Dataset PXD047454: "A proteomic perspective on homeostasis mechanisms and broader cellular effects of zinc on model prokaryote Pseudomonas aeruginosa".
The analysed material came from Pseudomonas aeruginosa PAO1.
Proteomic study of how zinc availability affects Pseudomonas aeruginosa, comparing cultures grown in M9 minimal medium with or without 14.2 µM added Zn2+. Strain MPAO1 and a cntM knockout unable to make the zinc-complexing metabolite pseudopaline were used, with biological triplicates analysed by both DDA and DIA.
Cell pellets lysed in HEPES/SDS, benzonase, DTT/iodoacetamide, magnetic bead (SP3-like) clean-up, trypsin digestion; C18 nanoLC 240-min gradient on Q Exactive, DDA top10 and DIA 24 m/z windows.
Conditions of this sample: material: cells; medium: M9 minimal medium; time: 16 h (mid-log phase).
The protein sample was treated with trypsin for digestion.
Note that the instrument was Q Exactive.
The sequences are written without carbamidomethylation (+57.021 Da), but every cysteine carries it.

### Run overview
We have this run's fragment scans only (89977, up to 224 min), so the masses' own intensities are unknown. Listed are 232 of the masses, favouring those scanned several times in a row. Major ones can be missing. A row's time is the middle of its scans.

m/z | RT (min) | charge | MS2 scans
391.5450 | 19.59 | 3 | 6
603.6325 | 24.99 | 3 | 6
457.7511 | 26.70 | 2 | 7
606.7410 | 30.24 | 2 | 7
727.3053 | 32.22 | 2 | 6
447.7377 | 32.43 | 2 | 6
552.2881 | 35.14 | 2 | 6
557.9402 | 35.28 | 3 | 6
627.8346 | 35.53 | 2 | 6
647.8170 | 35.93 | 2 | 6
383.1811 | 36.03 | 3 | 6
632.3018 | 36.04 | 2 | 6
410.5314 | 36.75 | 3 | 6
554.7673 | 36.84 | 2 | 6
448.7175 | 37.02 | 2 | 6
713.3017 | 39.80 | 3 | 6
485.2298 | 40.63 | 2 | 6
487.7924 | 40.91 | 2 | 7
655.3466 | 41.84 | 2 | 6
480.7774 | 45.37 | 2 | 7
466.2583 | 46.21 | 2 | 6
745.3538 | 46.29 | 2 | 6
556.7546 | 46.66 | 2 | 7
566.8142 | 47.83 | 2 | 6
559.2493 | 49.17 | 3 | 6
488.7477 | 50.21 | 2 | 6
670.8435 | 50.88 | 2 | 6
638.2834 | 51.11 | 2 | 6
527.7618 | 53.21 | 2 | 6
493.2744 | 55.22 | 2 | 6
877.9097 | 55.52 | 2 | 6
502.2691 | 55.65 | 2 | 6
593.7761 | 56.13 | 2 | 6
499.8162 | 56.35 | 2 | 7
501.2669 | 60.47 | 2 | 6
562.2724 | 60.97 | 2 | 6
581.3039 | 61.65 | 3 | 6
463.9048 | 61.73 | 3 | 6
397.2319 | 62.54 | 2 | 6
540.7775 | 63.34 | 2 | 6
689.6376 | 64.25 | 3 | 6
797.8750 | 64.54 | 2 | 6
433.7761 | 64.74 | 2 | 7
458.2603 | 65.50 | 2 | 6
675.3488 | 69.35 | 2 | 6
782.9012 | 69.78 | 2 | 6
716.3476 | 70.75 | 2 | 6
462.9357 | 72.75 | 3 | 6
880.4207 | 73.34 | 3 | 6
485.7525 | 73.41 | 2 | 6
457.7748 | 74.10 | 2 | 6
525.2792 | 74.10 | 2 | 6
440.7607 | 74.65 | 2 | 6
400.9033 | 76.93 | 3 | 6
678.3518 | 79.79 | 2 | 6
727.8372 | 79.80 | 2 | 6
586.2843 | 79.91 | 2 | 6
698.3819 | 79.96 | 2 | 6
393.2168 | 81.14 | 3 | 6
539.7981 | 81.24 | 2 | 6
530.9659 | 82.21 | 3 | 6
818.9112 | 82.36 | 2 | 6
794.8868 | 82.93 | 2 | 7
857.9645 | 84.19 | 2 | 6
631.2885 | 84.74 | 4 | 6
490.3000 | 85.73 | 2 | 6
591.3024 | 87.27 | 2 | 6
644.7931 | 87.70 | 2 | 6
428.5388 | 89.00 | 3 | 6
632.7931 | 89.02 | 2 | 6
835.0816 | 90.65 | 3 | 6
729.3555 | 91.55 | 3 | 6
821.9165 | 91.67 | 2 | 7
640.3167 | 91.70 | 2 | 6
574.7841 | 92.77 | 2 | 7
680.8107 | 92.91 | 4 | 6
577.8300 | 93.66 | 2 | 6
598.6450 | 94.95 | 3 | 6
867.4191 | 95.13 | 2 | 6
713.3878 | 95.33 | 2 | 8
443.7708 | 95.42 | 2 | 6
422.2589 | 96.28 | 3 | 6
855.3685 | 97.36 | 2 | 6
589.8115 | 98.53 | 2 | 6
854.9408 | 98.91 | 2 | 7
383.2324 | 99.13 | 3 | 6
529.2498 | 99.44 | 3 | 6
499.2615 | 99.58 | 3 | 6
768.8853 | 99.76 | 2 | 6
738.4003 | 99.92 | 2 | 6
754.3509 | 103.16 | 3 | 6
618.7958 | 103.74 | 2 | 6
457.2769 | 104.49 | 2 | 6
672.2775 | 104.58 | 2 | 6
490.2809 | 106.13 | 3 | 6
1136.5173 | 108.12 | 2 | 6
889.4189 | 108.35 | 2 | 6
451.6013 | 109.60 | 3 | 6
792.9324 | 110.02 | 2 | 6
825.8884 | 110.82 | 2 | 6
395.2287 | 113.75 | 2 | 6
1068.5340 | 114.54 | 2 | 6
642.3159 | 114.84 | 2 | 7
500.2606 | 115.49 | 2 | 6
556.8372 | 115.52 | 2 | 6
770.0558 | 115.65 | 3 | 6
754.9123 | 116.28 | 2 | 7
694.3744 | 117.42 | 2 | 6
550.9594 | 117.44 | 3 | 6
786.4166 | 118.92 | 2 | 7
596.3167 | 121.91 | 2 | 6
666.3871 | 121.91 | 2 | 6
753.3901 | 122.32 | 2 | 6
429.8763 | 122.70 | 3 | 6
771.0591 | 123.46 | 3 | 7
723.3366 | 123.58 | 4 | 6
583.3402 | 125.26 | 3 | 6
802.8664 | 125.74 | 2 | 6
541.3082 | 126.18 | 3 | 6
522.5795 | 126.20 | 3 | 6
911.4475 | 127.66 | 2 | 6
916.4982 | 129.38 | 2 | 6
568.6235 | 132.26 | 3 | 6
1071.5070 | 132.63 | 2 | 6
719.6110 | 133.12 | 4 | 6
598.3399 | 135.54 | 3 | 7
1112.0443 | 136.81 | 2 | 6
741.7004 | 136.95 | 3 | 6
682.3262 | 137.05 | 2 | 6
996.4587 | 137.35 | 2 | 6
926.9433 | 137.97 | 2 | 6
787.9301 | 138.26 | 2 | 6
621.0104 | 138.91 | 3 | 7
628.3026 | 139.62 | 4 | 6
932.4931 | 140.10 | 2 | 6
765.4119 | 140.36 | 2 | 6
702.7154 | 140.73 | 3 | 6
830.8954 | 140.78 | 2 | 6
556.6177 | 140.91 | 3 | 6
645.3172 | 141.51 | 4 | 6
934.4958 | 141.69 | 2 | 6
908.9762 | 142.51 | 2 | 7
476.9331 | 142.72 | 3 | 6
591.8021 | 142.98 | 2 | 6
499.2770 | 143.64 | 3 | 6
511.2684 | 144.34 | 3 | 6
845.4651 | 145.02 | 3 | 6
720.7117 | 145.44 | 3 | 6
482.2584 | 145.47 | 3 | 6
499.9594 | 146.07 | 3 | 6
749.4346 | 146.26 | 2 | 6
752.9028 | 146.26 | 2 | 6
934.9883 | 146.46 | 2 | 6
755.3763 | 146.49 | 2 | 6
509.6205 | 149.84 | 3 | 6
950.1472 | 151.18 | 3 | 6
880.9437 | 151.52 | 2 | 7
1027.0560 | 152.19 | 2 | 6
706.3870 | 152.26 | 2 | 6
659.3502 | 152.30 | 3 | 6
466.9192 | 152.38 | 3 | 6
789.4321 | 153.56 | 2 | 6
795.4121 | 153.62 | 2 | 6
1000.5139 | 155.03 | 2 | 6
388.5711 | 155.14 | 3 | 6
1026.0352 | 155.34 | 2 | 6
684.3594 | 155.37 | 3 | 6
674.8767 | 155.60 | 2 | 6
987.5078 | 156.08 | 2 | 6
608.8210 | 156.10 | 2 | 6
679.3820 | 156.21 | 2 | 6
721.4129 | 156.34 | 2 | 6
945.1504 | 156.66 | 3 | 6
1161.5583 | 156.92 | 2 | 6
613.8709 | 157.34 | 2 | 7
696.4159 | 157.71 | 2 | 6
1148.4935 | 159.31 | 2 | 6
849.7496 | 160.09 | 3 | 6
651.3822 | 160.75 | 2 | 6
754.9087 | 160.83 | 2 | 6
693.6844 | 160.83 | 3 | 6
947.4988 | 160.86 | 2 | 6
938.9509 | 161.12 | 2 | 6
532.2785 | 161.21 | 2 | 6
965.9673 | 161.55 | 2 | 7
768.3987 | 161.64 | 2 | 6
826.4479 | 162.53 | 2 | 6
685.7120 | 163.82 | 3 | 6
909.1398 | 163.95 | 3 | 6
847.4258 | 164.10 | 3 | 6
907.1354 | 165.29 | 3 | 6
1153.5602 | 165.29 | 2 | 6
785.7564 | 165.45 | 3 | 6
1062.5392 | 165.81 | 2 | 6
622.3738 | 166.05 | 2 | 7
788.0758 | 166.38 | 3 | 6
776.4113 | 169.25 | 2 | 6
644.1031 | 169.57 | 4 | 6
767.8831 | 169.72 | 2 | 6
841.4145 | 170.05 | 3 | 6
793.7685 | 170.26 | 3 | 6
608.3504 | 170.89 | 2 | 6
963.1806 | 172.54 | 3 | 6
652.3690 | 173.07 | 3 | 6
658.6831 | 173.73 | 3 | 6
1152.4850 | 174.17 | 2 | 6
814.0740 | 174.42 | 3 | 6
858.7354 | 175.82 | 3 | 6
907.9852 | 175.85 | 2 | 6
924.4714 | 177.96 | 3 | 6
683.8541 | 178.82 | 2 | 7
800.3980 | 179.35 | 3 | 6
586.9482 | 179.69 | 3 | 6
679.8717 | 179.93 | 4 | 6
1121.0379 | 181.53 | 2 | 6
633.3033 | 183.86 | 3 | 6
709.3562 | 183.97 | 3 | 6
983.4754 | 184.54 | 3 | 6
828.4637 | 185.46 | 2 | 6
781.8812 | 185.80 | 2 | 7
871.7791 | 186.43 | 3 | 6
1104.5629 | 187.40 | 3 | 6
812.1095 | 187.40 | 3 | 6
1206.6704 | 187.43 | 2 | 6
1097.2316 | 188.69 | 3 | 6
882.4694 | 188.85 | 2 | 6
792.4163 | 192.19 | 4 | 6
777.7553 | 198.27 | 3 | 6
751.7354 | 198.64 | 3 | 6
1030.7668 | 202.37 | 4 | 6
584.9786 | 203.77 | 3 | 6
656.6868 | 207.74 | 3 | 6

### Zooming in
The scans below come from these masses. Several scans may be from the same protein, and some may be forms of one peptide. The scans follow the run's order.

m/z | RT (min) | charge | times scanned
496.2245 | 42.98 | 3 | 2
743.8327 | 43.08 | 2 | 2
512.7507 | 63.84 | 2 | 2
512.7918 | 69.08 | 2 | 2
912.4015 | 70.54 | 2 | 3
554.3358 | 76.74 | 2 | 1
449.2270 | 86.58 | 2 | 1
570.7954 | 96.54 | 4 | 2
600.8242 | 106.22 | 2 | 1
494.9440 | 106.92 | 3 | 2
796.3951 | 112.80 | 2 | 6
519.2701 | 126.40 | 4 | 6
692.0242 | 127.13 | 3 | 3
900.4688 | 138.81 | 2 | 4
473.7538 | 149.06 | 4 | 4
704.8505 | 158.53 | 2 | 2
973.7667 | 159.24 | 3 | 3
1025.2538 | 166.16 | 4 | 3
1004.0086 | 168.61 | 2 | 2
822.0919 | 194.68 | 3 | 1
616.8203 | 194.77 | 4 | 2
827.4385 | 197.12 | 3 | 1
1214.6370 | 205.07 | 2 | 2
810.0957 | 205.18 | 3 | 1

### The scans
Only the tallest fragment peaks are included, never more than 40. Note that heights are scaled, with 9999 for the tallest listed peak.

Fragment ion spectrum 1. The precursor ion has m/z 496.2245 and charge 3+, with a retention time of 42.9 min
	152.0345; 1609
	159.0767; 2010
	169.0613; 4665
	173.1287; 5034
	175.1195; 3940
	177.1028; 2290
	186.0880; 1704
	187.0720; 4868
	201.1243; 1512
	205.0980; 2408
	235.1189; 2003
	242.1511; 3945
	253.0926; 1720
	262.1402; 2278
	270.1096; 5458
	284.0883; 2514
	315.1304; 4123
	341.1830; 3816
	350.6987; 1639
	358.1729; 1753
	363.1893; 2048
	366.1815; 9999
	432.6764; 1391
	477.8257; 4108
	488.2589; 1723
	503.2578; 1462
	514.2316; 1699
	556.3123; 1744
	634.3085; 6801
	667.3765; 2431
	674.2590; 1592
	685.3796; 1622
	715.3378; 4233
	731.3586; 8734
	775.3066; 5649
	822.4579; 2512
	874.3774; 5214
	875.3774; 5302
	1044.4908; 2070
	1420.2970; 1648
Top candidate: GQDAAGIVTCHDDK
Confidence: 99%
Other contenders: n/a
From: Amidophosphoribosyltransferase (purF, Q51342)
Marked peaks: 262.1402 -> y2, 514.2316 -> y4, 674.2590 -> y5, 775.3066 -> y6, 874.3774 -> y7, 1044.4908 -> y9, 186.0880 -> b2, 169.0613 -> b2-NH3, 284.0883 -> b3-NH3, 242.1511 -> int AGI, 315.1304 -> int QDA, 875.3774 -> y7 iso1

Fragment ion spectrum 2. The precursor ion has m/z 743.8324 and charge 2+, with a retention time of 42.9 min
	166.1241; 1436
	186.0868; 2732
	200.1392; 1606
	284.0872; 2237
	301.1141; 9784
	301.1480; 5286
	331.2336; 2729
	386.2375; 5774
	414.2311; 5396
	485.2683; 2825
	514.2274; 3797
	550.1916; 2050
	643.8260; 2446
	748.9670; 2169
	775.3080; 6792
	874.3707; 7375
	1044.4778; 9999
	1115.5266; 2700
Same neutral mass as scan 1, in a different charge state and at about the same time. Shared peaks include scan 1's b2, y4, y6, y7 and y9.
Top candidate: GQDAAGIVTCHDDK
Confidence: 99%
Other contenders: n/a
From: Amidophosphoribosyltransferase (purF, Q51342)
Marked peaks: 514.2274 -> y4, 775.3080 -> y6, 874.3707 -> y7, 1044.4778 -> y9, 1115.5266 -> y10, 186.0868 -> b2, 301.1141 -> b3, 284.0872 -> b3-NH3

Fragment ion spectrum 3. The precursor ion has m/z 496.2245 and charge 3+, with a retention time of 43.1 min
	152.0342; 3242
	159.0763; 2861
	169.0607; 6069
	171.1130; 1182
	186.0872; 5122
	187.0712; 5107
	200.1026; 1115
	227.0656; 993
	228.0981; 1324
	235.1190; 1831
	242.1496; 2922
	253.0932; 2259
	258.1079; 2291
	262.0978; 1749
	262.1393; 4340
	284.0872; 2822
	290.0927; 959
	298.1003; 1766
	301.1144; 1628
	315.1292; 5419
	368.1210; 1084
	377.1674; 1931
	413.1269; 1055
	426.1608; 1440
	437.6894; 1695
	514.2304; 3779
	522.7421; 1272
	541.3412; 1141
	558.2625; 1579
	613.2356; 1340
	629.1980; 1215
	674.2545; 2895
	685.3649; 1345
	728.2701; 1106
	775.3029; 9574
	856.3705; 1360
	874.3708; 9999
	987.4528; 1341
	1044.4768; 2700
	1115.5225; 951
Same precursor as scan 1 and at about the same time. Recurring here: scan 1's b2, y2, y4, y5, y6, y7 and y9.
Top candidate: GQDAAGIVTCHDDK
Confidence: 99%
Other contenders: n/a
From: Amidophosphoribosyltransferase (purF, Q51342)
Marked peaks: 262.1393 -> y2, 377.1674 -> y3, 514.2304 -> y4, 674.2545 -> y5, 775.3029 -> y6, 874.3708 -> y7, 437.6894 -> y7^2+, 987.4528 -> y8, 1044.4768 -> y9, 522.7421 -> y9^2+, 1115.5225 -> y10, 558.2625 -> y10^2+, 186.0872 -> b2, 301.1144 -> b3, 169.0607 -> b2-NH3, 284.0872 -> b3-NH3, 426.1608 -> b5-NH3, 159.0763 -> int DA-CO, 171.1130 -> int GI, 187.0712 -> int DA, 200.1026 -> int AAG, 242.1496 -> int AGI, 253.0932 -> int HD, 258.1079 -> int DAA, 315.1292 -> int QDA, 368.1210 -> int HDD, 413.1269 -> int CHD

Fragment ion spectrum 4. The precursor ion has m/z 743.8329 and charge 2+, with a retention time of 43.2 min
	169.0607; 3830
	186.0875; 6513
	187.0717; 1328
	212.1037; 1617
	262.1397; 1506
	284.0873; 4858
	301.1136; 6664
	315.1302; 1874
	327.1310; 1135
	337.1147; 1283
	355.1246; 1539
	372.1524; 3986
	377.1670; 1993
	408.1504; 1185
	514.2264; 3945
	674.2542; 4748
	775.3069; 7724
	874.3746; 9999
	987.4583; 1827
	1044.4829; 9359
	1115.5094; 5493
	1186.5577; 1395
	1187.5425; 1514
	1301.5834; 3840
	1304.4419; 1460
Same neutral mass as scan 1, at another charge and at about the same time. Recurring here: that scan's b2, y2, y4, y5, y6, y7 and y9.
Top candidate: GQDAAGIVTCHDDK
Confidence: 99%
Other contenders: n/a
From: Amidophosphoribosyltransferase (purF, Q51342)
Marked peaks: 262.1397 -> y2, 377.1670 -> y3, 514.2264 -> y4, 674.2542 -> y5, 775.3069 -> y6, 874.3746 -> y7, 987.4583 -> y8, 1044.4829 -> y9, 1115.5094 -> y10, 1186.5577 -> y11, 1301.5834 -> y12, 186.0875 -> b2, 301.1136 -> b3, 372.1524 -> b4, 169.0607 -> b2-NH3, 284.0873 -> b3-NH3, 355.1246 -> b4-NH3, 187.0717 -> int DA, 315.1302 -> int QDA

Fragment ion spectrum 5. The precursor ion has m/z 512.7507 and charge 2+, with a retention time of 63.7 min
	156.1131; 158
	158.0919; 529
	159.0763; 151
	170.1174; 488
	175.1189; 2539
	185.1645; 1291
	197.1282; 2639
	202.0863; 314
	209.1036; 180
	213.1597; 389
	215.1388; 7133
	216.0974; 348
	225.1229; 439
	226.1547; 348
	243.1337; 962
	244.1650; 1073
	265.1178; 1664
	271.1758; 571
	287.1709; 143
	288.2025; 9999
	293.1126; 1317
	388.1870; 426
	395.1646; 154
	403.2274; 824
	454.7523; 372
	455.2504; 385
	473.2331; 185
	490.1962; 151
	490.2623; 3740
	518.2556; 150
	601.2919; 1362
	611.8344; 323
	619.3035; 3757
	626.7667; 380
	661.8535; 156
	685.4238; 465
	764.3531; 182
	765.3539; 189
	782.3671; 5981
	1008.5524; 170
Top candidate: EIYESDLR
Confidence: 99%
Other contenders: n/a
From: Amidophosphoribosyltransferase (purF, Q51342)
Marked peaks: 175.1189 -> y1, 288.2025 -> y2, 403.2274 -> y3, 490.2623 -> y4, 619.3035 -> y5, 782.3671 -> y6, 243.1337 -> b2, 158.0919 -> y1-NH3, 271.1758 -> y2-NH3, 473.2331 -> y4-NH3, 601.2919 -> y5-H2O, 764.3531 -> y6-H2O, 225.1229 -> b2-H2O, 388.1870 -> b3-H2O, 215.1388 -> a2, 265.1178 -> int YE-CO, 293.1126 -> int YE

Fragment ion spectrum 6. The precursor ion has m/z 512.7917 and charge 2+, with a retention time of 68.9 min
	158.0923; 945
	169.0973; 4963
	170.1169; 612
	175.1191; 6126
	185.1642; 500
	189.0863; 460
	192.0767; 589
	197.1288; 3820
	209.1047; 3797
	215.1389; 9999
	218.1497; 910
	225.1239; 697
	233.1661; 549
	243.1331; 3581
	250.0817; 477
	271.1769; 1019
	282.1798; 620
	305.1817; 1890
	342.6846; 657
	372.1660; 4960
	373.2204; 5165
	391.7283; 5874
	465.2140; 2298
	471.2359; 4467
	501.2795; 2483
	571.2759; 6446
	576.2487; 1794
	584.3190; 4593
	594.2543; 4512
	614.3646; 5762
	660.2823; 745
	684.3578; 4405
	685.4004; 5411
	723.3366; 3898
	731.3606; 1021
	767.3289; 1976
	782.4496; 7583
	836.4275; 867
Top candidate: EIPALQPTR
Confidence: 99%
Other contenders: n/a
From: Methionine import ATP-binding protein MetN 2 (metN2, Q9HT70)
Marked peaks: 175.1191 -> y1, 373.2204 -> y3, 501.2795 -> y4, 614.3646 -> y5, 685.4004 -> y6, 782.4496 -> y7, 391.7283 -> y7^2+, 243.1331 -> b2, 158.0923 -> y1-NH3, 225.1239 -> b2-H2O, 215.1389 -> a2, 169.0973 -> int PA, 282.1798 -> int IPA

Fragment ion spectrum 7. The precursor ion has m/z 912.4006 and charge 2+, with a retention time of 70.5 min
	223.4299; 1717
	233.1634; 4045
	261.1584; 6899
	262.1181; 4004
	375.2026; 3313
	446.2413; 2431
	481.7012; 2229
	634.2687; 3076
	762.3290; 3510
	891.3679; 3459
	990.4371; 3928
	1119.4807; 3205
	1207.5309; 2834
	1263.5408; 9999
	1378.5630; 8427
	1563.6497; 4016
Top candidate: IFNADGSEVEQCGNGAR
Confidence: 99%
Other contenders: n/a
From: Diaminopimelate epimerase (dapF, Q51564)
Marked peaks: 634.2687 -> y6, 762.3290 -> y7, 891.3679 -> y8, 990.4371 -> y9, 1119.4807 -> y10, 1263.5408 -> y12, 1378.5630 -> y13, 1563.6497 -> y15, 261.1584 -> b2, 375.2026 -> b3, 446.2413 -> b4, 233.1634 -> a2, 262.1181 -> int FN

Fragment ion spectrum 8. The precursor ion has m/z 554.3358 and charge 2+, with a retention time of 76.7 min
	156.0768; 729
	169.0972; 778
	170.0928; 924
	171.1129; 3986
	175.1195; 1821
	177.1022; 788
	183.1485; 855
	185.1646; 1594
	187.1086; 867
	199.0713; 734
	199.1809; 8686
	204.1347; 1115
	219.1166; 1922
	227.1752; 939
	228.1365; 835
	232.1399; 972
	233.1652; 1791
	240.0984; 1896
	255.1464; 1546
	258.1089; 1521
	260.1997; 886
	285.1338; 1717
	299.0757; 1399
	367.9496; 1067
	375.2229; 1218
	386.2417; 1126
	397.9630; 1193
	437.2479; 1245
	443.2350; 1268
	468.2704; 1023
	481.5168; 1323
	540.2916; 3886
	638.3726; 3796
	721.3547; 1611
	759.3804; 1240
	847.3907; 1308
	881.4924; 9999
Top candidate: LIGSVGIGHVR
Confidence: 90%
Other contenders: n/a
From: Amidophosphoribosyltransferase (purF, Q51342)
Marked peaks: 175.1195 -> y1, 468.2704 -> y4, 638.3726 -> y6, 881.4924 -> y9, 227.1752 -> b2, 199.1809 -> a2

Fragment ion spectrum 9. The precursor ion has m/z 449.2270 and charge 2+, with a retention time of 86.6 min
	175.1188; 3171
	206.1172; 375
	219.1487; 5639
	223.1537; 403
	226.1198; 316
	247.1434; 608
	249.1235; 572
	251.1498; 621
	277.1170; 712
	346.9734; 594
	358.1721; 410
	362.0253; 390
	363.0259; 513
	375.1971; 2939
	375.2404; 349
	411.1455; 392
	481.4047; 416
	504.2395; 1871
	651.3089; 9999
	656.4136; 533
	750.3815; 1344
Top candidate: FVFEAER
Confidence: 99%
Other contenders: n/a
From: Methionine import ATP-binding protein MetN 2 (metN2, Q9HT70)
Marked peaks: 175.1188 -> y1, 375.1971 -> y3, 504.2395 -> y4, 651.3089 -> y5, 750.3815 -> y6, 247.1434 -> b2, 358.1721 -> y3-NH3, 219.1487 -> a2, 249.1235 -> int FE-CO, 277.1170 -> int FE

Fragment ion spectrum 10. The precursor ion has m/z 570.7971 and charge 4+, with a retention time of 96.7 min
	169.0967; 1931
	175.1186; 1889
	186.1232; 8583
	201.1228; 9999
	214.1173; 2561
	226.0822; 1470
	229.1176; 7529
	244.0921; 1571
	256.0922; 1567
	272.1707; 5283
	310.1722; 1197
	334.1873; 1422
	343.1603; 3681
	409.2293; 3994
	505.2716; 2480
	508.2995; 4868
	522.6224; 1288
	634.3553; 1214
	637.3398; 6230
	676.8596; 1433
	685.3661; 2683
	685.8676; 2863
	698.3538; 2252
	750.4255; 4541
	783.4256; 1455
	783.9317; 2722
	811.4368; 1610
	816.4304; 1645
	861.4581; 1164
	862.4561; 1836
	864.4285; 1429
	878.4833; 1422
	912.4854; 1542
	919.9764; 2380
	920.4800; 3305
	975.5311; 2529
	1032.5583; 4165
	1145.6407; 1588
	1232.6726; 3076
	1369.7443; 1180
Top candidate: VENVDSAPVHSLGPQLEVHPR
Confidence: 99%
Other contenders: n/a
From: Diaminopimelate epimerase (dapF, Q51564)
Marked peaks: 175.1186 -> y1, 272.1707 -> y2, 409.2293 -> y3, 508.2995 -> y4, 637.3398 -> y5, 750.4255 -> y6, 878.4833 -> y7, 975.5311 -> y8, 1032.5583 -> y9, 1145.6407 -> y10, 1232.6726 -> y11, 685.3661 -> y12^2+, 783.4256 -> y14^2+, 522.6224 -> y14^3+, 862.4561 -> y16^2+, 919.9764 -> y17^2+, 229.1176 -> b2, 343.1603 -> b3, 310.1722 -> y5-H2O^2+, 861.4581 -> y7-NH3, 676.8596 -> y12-NH3^2+, 201.1228 -> a2, 169.0967 -> int AP, 186.1232 -> int NV-CO, 214.1173 -> int NV, 226.0822 -> int EN-H2O, 244.0921 -> int EN, 334.1873 -> int PVH, 685.8676 -> y12^2+ iso1, 783.9317 -> y14^2+ iso1, 920.4800 -> y17^2+ iso1

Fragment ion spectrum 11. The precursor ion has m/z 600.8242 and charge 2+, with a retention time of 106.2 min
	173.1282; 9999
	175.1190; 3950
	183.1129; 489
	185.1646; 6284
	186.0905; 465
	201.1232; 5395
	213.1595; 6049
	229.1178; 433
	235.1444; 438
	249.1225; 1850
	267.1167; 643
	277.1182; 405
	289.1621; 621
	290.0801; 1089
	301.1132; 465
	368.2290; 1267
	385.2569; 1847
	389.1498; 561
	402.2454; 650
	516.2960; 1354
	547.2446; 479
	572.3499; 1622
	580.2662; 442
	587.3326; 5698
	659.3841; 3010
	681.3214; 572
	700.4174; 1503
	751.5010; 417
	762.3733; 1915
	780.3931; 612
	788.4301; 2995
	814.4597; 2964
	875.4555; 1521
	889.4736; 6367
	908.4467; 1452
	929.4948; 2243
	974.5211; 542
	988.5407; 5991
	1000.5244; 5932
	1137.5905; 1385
Top candidate: TVADNIAMPLR
Confidence: 99%
Other contenders: n/a
From: Methionine import ATP-binding protein MetN 2 (metN2, Q9HT70)
Marked peaks: 175.1190 -> y1, 385.2569 -> y3, 516.2960 -> y4, 587.3326 -> y5, 700.4174 -> y6, 814.4597 -> y7, 929.4948 -> y8, 1000.5244 -> y9, 201.1232 -> b2, 368.2290 -> y3-NH3, 183.1129 -> b2-H2O, 173.1282 -> a2, 301.1132 -> int ADN
Another precursor seems to contribute: LVVTESGILNR, 2+, precursor 600.85. Ions: 213.1595 -> b2, 289.1621 -> y2, 402.2454 -> y3, 572.3499 -> y5, 659.3841 -> y6, 788.4301 -> y7, 889.4736 -> y8, 988.5407 -> y9

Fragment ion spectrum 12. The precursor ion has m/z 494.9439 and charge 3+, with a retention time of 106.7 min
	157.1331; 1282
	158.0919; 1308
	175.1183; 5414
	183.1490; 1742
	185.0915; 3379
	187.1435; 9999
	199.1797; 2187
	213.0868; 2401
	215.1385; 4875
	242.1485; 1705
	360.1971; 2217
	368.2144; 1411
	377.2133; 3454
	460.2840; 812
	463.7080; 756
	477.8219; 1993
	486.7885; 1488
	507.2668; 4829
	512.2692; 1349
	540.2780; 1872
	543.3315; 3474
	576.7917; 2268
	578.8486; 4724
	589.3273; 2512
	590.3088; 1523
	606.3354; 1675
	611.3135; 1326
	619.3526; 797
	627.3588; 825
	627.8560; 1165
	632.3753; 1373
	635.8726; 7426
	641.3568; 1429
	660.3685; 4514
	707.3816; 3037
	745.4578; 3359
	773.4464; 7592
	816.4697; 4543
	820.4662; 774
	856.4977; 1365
Top candidate: DPNAIRPIVFGQR
Confidence: 99%
Other contenders: n/a
From: Amidophosphoribosyltransferase (purF, Q51342)
Marked peaks: 175.1183 -> y1, 360.1971 -> y3, 507.2668 -> y4, 606.3354 -> y5, 816.4697 -> y7, 486.7885 -> y8^2+, 543.3315 -> y9^2+, 578.8486 -> y10^2+, 635.8726 -> y11^2+, 213.0868 -> b2, 158.0919 -> y1-NH3, 627.3588 -> y11-NH3^2+, 185.0915 -> a2, 627.8560 -> y11-NH3^2+ iso1

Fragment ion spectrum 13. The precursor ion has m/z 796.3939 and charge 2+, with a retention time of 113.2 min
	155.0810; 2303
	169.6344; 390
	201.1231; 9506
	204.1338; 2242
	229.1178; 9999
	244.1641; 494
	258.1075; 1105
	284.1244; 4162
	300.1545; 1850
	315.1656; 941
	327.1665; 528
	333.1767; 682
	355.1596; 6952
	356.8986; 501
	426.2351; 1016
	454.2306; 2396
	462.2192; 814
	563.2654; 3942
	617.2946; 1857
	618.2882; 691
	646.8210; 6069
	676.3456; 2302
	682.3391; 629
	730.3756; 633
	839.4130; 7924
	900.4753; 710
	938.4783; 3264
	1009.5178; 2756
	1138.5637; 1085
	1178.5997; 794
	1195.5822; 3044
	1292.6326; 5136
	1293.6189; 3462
Top candidate: DLAPGEAVYITEEGK
Confidence: 99%
Other contenders: n/a
From: Amidophosphoribosyltransferase (purF, Q51342)
Marked peaks: 204.1338 -> y2, 333.1767 -> y3, 462.2192 -> y4, 563.2654 -> y5, 676.3456 -> y6, 839.4130 -> y7, 938.4783 -> y8, 1009.5178 -> y9, 1138.5637 -> y10, 1195.5822 -> y11, 1292.6326 -> y12, 646.8210 -> y12^2+, 682.3391 -> y13^2+, 229.1178 -> b2, 300.1545 -> b3, 454.2306 -> b5, 315.1656 -> y3-H2O, 201.1231 -> a2, 426.2351 -> a5, 155.0810 -> int PG, 258.1075 -> int GEA, 284.1244 -> int PGE, 355.1596 -> int APGE, 617.2946 -> int PGEAVY

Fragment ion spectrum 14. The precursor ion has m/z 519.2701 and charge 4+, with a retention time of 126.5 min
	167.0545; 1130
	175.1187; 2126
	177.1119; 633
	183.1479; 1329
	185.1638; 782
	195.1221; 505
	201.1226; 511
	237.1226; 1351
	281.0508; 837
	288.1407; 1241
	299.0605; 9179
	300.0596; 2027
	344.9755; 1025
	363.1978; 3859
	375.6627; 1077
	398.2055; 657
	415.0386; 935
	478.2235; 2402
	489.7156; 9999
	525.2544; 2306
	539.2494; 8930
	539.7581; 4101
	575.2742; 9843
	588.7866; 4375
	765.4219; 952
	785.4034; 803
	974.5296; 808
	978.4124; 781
Top candidate: ERPDHDIDVVIPIPDTSR
Confidence: 99%
Other contenders: n/a
From: Amidophosphoribosyltransferase (purF, Q51342)
Marked peaks: 175.1187 -> y1, 363.1978 -> y3, 478.2235 -> y4, 575.2742 -> y5, 288.1407 -> y5^2+, 785.4034 -> y7, 375.6627 -> b6^2+, 978.4124 -> b8, 489.7156 -> b8^2+, 539.2494 -> b9^2+, 588.7866 -> b10^2+

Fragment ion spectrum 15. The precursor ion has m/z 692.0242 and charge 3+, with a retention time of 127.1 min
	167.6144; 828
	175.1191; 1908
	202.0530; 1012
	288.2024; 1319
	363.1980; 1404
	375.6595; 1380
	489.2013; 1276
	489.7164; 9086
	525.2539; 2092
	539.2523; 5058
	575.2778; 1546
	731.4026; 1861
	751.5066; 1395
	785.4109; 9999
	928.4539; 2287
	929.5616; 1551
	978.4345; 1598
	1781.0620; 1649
The same neutral mass as scan 14, at another charge. The peaks in common include that scan's b6^2+, b8, b8^2+, b9^2+, y1, y3, y5 and y7.
Top candidate: ERPDHDIDVVIPIPDTSR
Confidence: 90%
Other contenders: n/a
From: Amidophosphoribosyltransferase (purF, Q51342)
Marked peaks: 175.1191 -> y1, 363.1980 -> y3, 575.2778 -> y5, 785.4109 -> y7, 375.6595 -> b6^2+, 978.4345 -> b8, 489.7164 -> b8^2+, 539.2523 -> b9^2+

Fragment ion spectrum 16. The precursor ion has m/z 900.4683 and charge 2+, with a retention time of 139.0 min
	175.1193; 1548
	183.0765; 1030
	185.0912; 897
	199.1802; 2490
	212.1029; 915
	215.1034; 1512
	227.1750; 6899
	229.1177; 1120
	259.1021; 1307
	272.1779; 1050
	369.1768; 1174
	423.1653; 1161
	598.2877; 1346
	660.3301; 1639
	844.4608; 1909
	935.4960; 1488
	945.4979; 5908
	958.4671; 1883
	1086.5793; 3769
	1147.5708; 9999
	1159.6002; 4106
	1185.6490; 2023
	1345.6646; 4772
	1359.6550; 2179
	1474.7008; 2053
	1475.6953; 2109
Top candidate: ILVEGEDVTALDAEGLR
Confidence: 99%
Other contenders: n/a
From: Methionine import ATP-binding protein MetN 2 (metN2, Q9HT70)
Marked peaks: 175.1193 -> y1, 660.3301 -> y6, 844.4608 -> y8, 945.4979 -> y9, 1159.6002 -> y11, 1345.6646 -> y13, 1474.7008 -> y14, 227.1750 -> b2, 199.1802 -> a2, 215.1034 -> int DV, 229.1177 -> int VE, 1475.6953 -> y14 iso1

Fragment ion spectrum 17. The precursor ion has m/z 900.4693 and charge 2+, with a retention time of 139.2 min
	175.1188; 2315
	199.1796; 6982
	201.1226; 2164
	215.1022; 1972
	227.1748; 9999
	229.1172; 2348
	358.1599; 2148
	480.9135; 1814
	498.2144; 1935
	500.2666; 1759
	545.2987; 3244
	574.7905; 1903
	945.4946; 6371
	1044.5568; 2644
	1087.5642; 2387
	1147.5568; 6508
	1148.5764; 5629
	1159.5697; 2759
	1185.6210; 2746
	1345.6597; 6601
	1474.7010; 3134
The same precursor as scan 16 and at about the same time. Recurring here: that scan's b2, y1, y9, y13 and y14.
Top candidate: ILVEGEDVTALDAEGLR
Confidence: 90%
Other contenders: n/a
From: Methionine import ATP-binding protein MetN 2 (metN2, Q9HT70)
Marked peaks: 175.1188 -> y1, 545.2987 -> y5, 945.4946 -> y9, 1044.5568 -> y10, 1345.6597 -> y13, 1474.7010 -> y14, 227.1748 -> b2, 199.1796 -> a2, 201.1226 -> int VT, 215.1022 -> int DV, 229.1172 -> int VE

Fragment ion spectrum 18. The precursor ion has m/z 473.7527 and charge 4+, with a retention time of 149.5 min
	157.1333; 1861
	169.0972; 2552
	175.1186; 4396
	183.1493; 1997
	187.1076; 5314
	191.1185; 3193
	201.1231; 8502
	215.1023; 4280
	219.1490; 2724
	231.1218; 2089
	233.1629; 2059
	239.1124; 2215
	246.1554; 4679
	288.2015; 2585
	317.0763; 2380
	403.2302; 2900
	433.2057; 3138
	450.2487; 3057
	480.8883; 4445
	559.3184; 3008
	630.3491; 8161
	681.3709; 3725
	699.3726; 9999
Top candidate: unassigned

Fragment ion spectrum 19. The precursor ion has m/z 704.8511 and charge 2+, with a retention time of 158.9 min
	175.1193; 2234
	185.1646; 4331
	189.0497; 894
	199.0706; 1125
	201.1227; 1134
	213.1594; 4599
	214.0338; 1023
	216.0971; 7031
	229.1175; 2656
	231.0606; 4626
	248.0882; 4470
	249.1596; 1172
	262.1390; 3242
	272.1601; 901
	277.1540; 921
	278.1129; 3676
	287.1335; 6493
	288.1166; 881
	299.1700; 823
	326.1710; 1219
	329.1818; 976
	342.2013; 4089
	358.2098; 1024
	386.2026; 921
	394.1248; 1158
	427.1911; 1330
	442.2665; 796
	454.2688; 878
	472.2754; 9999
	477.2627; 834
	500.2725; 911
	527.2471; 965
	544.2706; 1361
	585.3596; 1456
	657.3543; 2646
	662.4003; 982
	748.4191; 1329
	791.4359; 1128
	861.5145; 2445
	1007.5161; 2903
Top candidate: SQAVSAIIDLYND
Confidence: 99%
Other contenders: n/a
From: Amidophosphoribosyltransferase (purF, Q51342)
Marked peaks: 248.0882 -> y2, 216.0971 -> b2, 287.1335 -> b3, 386.2026 -> b4, 544.2706 -> b6, 657.3543 -> b7, 231.0606 -> y2-NH3, 394.1248 -> y3-NH3, 199.0706 -> b2-NH3, 527.2471 -> b6-NH3, 358.2098 -> a4, 272.1601 -> int SAI, 299.1700 -> int QAV, 329.1818 -> int AVSA, 342.2013 -> int IID

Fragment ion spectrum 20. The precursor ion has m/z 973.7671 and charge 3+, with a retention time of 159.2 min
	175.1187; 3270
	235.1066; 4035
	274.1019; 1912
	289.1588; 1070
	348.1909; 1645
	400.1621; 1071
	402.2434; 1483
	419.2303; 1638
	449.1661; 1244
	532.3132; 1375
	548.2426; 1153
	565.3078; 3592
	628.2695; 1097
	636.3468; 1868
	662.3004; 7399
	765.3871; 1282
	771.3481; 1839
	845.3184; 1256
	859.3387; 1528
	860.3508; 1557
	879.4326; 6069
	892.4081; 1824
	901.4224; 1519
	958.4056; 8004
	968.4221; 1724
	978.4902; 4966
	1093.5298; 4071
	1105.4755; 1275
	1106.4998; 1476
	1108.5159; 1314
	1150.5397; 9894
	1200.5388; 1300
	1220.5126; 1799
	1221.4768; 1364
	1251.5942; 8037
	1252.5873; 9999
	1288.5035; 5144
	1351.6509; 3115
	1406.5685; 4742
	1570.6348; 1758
Top candidate: IDHFDCAVFDGEYVTGDVNEAYLNR
Confidence: 99%
Other contenders: n/a
From: Amidophosphoribosyltransferase (purF, Q51342)
Marked peaks: 175.1187 -> y1, 289.1588 -> y2, 402.2434 -> y3, 565.3078 -> y4, 636.3468 -> y5, 765.3871 -> y6, 879.4326 -> y7, 978.4902 -> y8, 1093.5298 -> y9, 1150.5397 -> y10, 1251.5942 -> y11, 628.2695 -> b5, 859.3387 -> b7, 958.4056 -> b8, 1105.4755 -> b9, 1220.5126 -> b10, 1406.5685 -> b12, 235.1066 -> int AY, 274.1019 -> int TGD, 348.1909 -> int AYL, 400.1621 -> int DHF, 449.1661 -> int FDGE, 1252.5873 -> y11 iso1

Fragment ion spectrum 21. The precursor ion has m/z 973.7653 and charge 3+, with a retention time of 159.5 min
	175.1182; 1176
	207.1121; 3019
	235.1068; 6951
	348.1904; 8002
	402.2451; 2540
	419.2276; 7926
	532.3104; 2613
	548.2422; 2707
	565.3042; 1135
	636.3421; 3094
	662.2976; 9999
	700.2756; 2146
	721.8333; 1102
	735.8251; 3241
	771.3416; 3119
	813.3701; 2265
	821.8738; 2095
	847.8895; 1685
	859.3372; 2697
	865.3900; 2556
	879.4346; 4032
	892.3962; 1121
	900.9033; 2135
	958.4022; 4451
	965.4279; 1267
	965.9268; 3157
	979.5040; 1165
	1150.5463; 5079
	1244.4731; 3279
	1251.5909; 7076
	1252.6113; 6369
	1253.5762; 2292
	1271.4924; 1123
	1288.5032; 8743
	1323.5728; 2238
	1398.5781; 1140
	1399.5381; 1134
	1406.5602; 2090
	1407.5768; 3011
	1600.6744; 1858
The same precursor as scan 20 and at about the same time. The peaks in common include that scan's b12, y1, y3, y4, y5, y7, y10 and y11.
Top candidate: IDHFDCAVFDGEYVTGDVNEAYLNR
Confidence: 90%
Other contenders: n/a
From: Amidophosphoribosyltransferase (purF, Q51342)
Marked peaks: 175.1182 -> y1, 402.2451 -> y3, 565.3042 -> y4, 636.3421 -> y5, 879.4346 -> y7, 1150.5463 -> y10, 1251.5909 -> y11, 821.8738 -> y14^2+, 859.3372 -> b7, 958.4022 -> b8, 1406.5602 -> b12, 813.3701 -> y14-NH3^2+, 348.1904 -> int AYL

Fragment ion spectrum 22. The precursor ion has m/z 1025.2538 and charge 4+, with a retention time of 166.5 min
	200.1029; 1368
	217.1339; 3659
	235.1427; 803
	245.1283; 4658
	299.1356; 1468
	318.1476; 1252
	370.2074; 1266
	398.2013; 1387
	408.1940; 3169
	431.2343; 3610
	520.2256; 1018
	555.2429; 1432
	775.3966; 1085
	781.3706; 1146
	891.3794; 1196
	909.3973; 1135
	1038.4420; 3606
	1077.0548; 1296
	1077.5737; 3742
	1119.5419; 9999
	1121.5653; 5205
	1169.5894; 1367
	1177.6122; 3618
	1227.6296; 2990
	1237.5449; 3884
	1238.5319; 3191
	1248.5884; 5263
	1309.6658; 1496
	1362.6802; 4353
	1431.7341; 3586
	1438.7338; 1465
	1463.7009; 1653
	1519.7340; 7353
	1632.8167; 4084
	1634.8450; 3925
Top candidate: YPTAGSSSSAEAQPFYVNSPYGITLAHN(deam)GNLTNVEQLAK
Confidence: 30%
Other contenders: YPTAGSSSSAEAQPFYVNSPYGITLAHNGNLTNVEQLAK selected as M+1 (prob. 15%); YPTAGSSSSAEAQPFYVNSPYGITLAHNGN(deam)LTNVEQLAK (prob. 10%); YPTAGSSSSAEAQPFYVNSPYGITLAHNGNLTN(deam)VEQLAK (prob. 5%); another sequence or form (prob. 40%)
From: Amidophosphoribosyltransferase (purF, Q51342), if the peptide is right
Marked peaks, taking the likeliest candidate: 1438.7338 -> y13, 1077.5737 -> y20^2+, 1227.6296 -> y23^2+, 909.3973 -> b10, 1038.4420 -> b11, 1237.5449 -> b13, 1169.5894 -> y22-NH3^2+, 891.3794 -> b10-H2O

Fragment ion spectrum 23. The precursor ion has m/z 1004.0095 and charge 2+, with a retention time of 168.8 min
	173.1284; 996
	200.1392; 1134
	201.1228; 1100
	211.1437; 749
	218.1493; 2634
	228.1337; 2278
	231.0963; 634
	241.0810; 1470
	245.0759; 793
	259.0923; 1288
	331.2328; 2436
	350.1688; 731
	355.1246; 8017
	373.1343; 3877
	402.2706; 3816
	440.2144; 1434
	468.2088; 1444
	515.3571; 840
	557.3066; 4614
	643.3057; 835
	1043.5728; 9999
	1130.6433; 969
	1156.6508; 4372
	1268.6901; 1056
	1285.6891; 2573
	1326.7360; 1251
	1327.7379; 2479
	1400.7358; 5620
Top candidate: EDQPNQLHGTLEEILAAK selected as M+1
Confidence: 55%
Other contenders: EDQPN(deam)QLHGTLEEILAAK (prob. 20%); EDQPNQ(deam)LHGTLEEILAAK (prob. 5%); another sequence or form (prob. 20%)
From: Probable molybdenum transport regulator (PA0487, Q9I631), if the peptide is right
Marked peaks, taking the likeliest candidate: 218.1493 -> y2, 402.2706 -> y4, 515.3571 -> y5, 245.0759 -> b2, 373.1343 -> b3, 200.1392 -> y2-H2O, 201.1228 -> y2-NH3, 355.1246 -> b3-H2O

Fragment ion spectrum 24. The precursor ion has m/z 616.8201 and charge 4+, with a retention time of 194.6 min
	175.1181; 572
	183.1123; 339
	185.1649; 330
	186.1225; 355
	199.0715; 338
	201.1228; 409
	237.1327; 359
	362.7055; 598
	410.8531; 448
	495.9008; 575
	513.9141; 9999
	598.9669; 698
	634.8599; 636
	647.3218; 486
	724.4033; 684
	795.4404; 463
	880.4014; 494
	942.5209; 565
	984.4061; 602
Top candidate: HVNTNSDSEVLLNVFAHELAVR
Confidence: 90%
Other contenders: n/a
From: Amidophosphoribosyltransferase (purF, Q51342)
Marked peaks: 175.1181 -> y1, 724.4033 -> y6, 362.7055 -> y6^2+, 795.4404 -> y7, 942.5209 -> y8, 634.8599 -> y11^2+, 237.1327 -> b2, 984.4061 -> b9

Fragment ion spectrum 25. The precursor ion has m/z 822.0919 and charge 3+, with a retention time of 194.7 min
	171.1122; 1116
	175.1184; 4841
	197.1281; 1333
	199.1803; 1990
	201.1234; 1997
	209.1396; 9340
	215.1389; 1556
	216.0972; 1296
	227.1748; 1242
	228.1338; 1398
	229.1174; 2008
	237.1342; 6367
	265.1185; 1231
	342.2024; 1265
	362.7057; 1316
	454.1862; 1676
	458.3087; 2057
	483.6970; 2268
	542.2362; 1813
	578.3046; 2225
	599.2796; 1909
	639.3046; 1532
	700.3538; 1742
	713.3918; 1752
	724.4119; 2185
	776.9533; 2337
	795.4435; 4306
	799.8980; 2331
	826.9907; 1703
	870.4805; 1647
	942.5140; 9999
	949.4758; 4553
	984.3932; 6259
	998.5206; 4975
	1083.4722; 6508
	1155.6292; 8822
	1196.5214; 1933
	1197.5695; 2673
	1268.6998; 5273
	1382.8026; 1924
The same neutral mass as scan 24, in a different charge state and at about the same time. Shared peaks include that scan's b2, b9, y1, y6, y6^2+, y7 and y8.
Top candidate: HVNTNSDSEVLLNVFAHELAVR
Confidence: 90%
Other contenders: n/a
From: Amidophosphoribosyltransferase (purF, Q51342)
Marked peaks: 175.1184 -> y1, 458.3087 -> y4, 724.4119 -> y6, 362.7057 -> y6^2+, 795.4435 -> y7, 942.5140 -> y8, 1155.6292 -> y10, 1268.6998 -> y11, 237.1342 -> b2, 984.3932 -> b9, 1083.4722 -> b10, 542.2362 -> b10^2+, 998.5206 -> y18-NH3^2+, 483.6970 -> b9-H2O^2+, 209.1396 -> a2, 171.1122 -> int AV, 199.1803 -> int LL-CO, 201.1234 -> int EV-CO, 216.0972 -> int NT, 227.1748 -> int LL, 228.1338 -> int LN, 229.1174 -> int EV, 342.2024 -> int EVL

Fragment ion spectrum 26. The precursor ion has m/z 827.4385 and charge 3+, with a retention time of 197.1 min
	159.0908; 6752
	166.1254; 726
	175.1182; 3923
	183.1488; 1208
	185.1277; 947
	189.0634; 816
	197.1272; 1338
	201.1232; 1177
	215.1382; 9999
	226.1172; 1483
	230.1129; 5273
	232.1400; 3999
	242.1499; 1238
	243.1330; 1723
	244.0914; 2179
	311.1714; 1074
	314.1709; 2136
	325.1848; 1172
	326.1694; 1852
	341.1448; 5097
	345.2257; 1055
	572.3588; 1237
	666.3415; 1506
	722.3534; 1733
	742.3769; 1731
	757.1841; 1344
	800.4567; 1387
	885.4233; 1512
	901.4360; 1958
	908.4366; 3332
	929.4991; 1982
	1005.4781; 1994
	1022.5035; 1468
Top candidate: LEALQAQVLQAAEDAEDLNLIGR
Confidence: 90%
Other contenders: n/a
From: Probable molybdenum transport regulator (PA0487, Q9I631)
Marked peaks: 175.1182 -> y1, 232.1400 -> y2, 345.2257 -> y3, 572.3588 -> y5, 800.4567 -> y7, 929.4991 -> y8, 243.1330 -> b2, 314.1709 -> b3, 215.1382 -> a2

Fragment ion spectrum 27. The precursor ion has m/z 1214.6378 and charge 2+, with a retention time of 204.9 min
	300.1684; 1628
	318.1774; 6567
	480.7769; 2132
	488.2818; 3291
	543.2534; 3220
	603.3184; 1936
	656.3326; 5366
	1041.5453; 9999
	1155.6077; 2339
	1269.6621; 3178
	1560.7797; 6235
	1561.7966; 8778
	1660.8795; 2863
Top candidate: LIGADWLVYQDLPDLIDAVGGGK
Confidence: 90%
Other contenders: n/a
From: Amidophosphoribosyltransferase (purF, Q51342)
Marked peaks: 318.1774 -> y4, 488.2818 -> y6, 603.3184 -> y7, 1041.5453 -> y11, 1269.6621 -> y13, 1560.7797 -> y15, 656.3326 -> b6, 300.1684 -> int WL

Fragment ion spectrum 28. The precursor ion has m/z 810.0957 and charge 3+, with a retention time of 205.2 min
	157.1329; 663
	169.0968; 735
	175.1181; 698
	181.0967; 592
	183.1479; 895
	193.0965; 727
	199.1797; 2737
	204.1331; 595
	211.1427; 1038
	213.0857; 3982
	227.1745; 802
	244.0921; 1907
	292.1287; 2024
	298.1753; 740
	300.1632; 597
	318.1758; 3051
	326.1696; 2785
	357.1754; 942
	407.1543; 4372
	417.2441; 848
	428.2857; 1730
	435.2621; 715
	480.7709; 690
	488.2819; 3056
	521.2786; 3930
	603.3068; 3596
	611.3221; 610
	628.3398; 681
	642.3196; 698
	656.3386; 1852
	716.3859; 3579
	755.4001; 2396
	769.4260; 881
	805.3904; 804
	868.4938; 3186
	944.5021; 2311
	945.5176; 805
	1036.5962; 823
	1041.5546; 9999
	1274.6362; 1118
The same neutral mass as scan 27, in a different charge state and at about the same time. Recurring here: scan 27's b6, y4, y6, y7 and y11.
Top candidate: LIGADWLVYQDLPDLIDAVGGGK
Confidence: 99%
Other contenders: n/a
From: Amidophosphoribosyltransferase (purF, Q51342)
Marked peaks: 204.1331 -> y2, 318.1758 -> y4, 417.2441 -> y5, 488.2819 -> y6, 603.3068 -> y7, 716.3859 -> y8, 944.5021 -> y10, 1041.5546 -> y11, 521.2786 -> y11^2+, 227.1745 -> b2, 656.3386 -> b6, 769.4260 -> b7, 868.4938 -> b8, 1274.6362 -> b11, 300.1632 -> y4-H2O, 199.1797 -> a2, 628.3398 -> a6, 183.1479 -> int LP-CO, 211.1427 -> int LP, 213.0857 -> int PD, 244.0921 -> int QD, 292.1287 -> int YQ, 326.1696 -> int DLP, 357.1754 -> int QDL, 407.1543 -> int YQD

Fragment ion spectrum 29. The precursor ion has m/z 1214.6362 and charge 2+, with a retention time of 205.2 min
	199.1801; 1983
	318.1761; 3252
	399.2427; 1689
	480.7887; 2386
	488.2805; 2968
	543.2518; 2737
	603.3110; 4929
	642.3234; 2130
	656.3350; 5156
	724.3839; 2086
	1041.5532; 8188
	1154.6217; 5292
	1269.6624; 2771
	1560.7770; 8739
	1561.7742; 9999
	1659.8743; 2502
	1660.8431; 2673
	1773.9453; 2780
Same precursor as scan 27 and at about the same time. Shared peaks include that scan's b6, y4, y6, y7, y11, y13 and y15.
Top candidate: LIGADWLVYQDLPDLIDAVGGGK
Confidence: 90%
Other contenders: n/a
From: Amidophosphoribosyltransferase (purF, Q51342)
Marked peaks: 318.1761 -> y4, 488.2805 -> y6, 603.3110 -> y7, 1041.5532 -> y11, 1154.6217 -> y12, 1269.6624 -> y13, 1560.7770 -> y15, 1659.8743 -> y16, 656.3350 -> b6, 199.1801 -> a2, 1561.7742 -> y15 iso1

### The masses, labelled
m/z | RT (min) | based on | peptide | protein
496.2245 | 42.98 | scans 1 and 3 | GQDAAGIVTCHDDK | purF
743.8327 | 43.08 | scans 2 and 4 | GQDAAGIVTCHDDK | purF
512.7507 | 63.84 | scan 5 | EIYESDLR | purF
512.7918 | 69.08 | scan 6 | EIPALQPTR | metN2
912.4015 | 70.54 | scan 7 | IFNADGSEVEQCGNGAR | dapF
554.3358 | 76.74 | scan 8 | LIGSVGIGHVR | purF
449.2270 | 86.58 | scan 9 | FVFEAER | metN2
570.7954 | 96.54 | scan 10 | VENVDSAPVHSLGPQLEVHPR | dapF
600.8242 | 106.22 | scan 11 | TVADNIAMPLR | metN2
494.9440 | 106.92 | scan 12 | DPNAIRPIVFGQR | purF
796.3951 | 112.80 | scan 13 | DLAPGEAVYITEEGK | purF
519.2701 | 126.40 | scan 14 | ERPDHDIDVVIPIPDTSR | purF
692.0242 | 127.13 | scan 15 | ERPDHDIDVVIPIPDTSR | purF
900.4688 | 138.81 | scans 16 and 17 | ILVEGEDVTALDAEGLR | metN2
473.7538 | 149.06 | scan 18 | unknown | -
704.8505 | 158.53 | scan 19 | SQAVSAIIDLYND | purF
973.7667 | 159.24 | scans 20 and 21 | IDHFDCAVFDGEYVTGDVNEAYLNR | purF
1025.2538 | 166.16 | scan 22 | YPTAGSSSSAEAQPFYVNSPYGITLAHN(deam)GNLTNVEQLAK (only a guess) | purF, if the peptide is right
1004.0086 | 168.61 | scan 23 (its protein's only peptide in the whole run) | EDQPNQLHGTLEEILAAK selected as M+1 (uncertain) | Probable molybdenum transport regulator (Q9I631), if the peptide is right (rests on one peptide)
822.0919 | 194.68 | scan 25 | HVNTNSDSEVLLNVFAHELAVR | purF
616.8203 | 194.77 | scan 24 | HVNTNSDSEVLLNVFAHELAVR | purF
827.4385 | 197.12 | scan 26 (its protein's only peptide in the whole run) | LEALQAQVLQAAEDAEDLNLIGR | Probable molybdenum transport regulator (Q9I631) (rests on one peptide)
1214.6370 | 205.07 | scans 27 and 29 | LIGADWLVYQDLPDLIDAVGGGK | purF
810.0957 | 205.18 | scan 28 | LIGADWLVYQDLPDLIDAVGGGK | purF

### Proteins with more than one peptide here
- Scans 1, 2, 3, 4, 5, 8, 12, 13, 14, 15, 19, 20, 21, 24, 25, 27, 28 and 29: 10 peptides of Amidophosphoribosyltransferase (purF, Q51342). These scans cover residues 28-41, 63-73, 113-142, 183-195, 222-236, 288-305, 427-449, 452-476 and 489-501 of its 501 residues. Scan 22 may belong here too.
- Scans 6, 9, 11, 16 and 17: 4 peptides of Methionine import ATP-binding protein MetN 2 (metN2, Q9HT70). These scans cover residues 17-25, 62-78, 98-108 and 241-247 of its 335 residues.
- Scans 7 and 10: 2 peptides of Diaminopimelate epimerase (dapF, Q51564). These scans cover residues 64-80 and 166-186 of its 276 residues.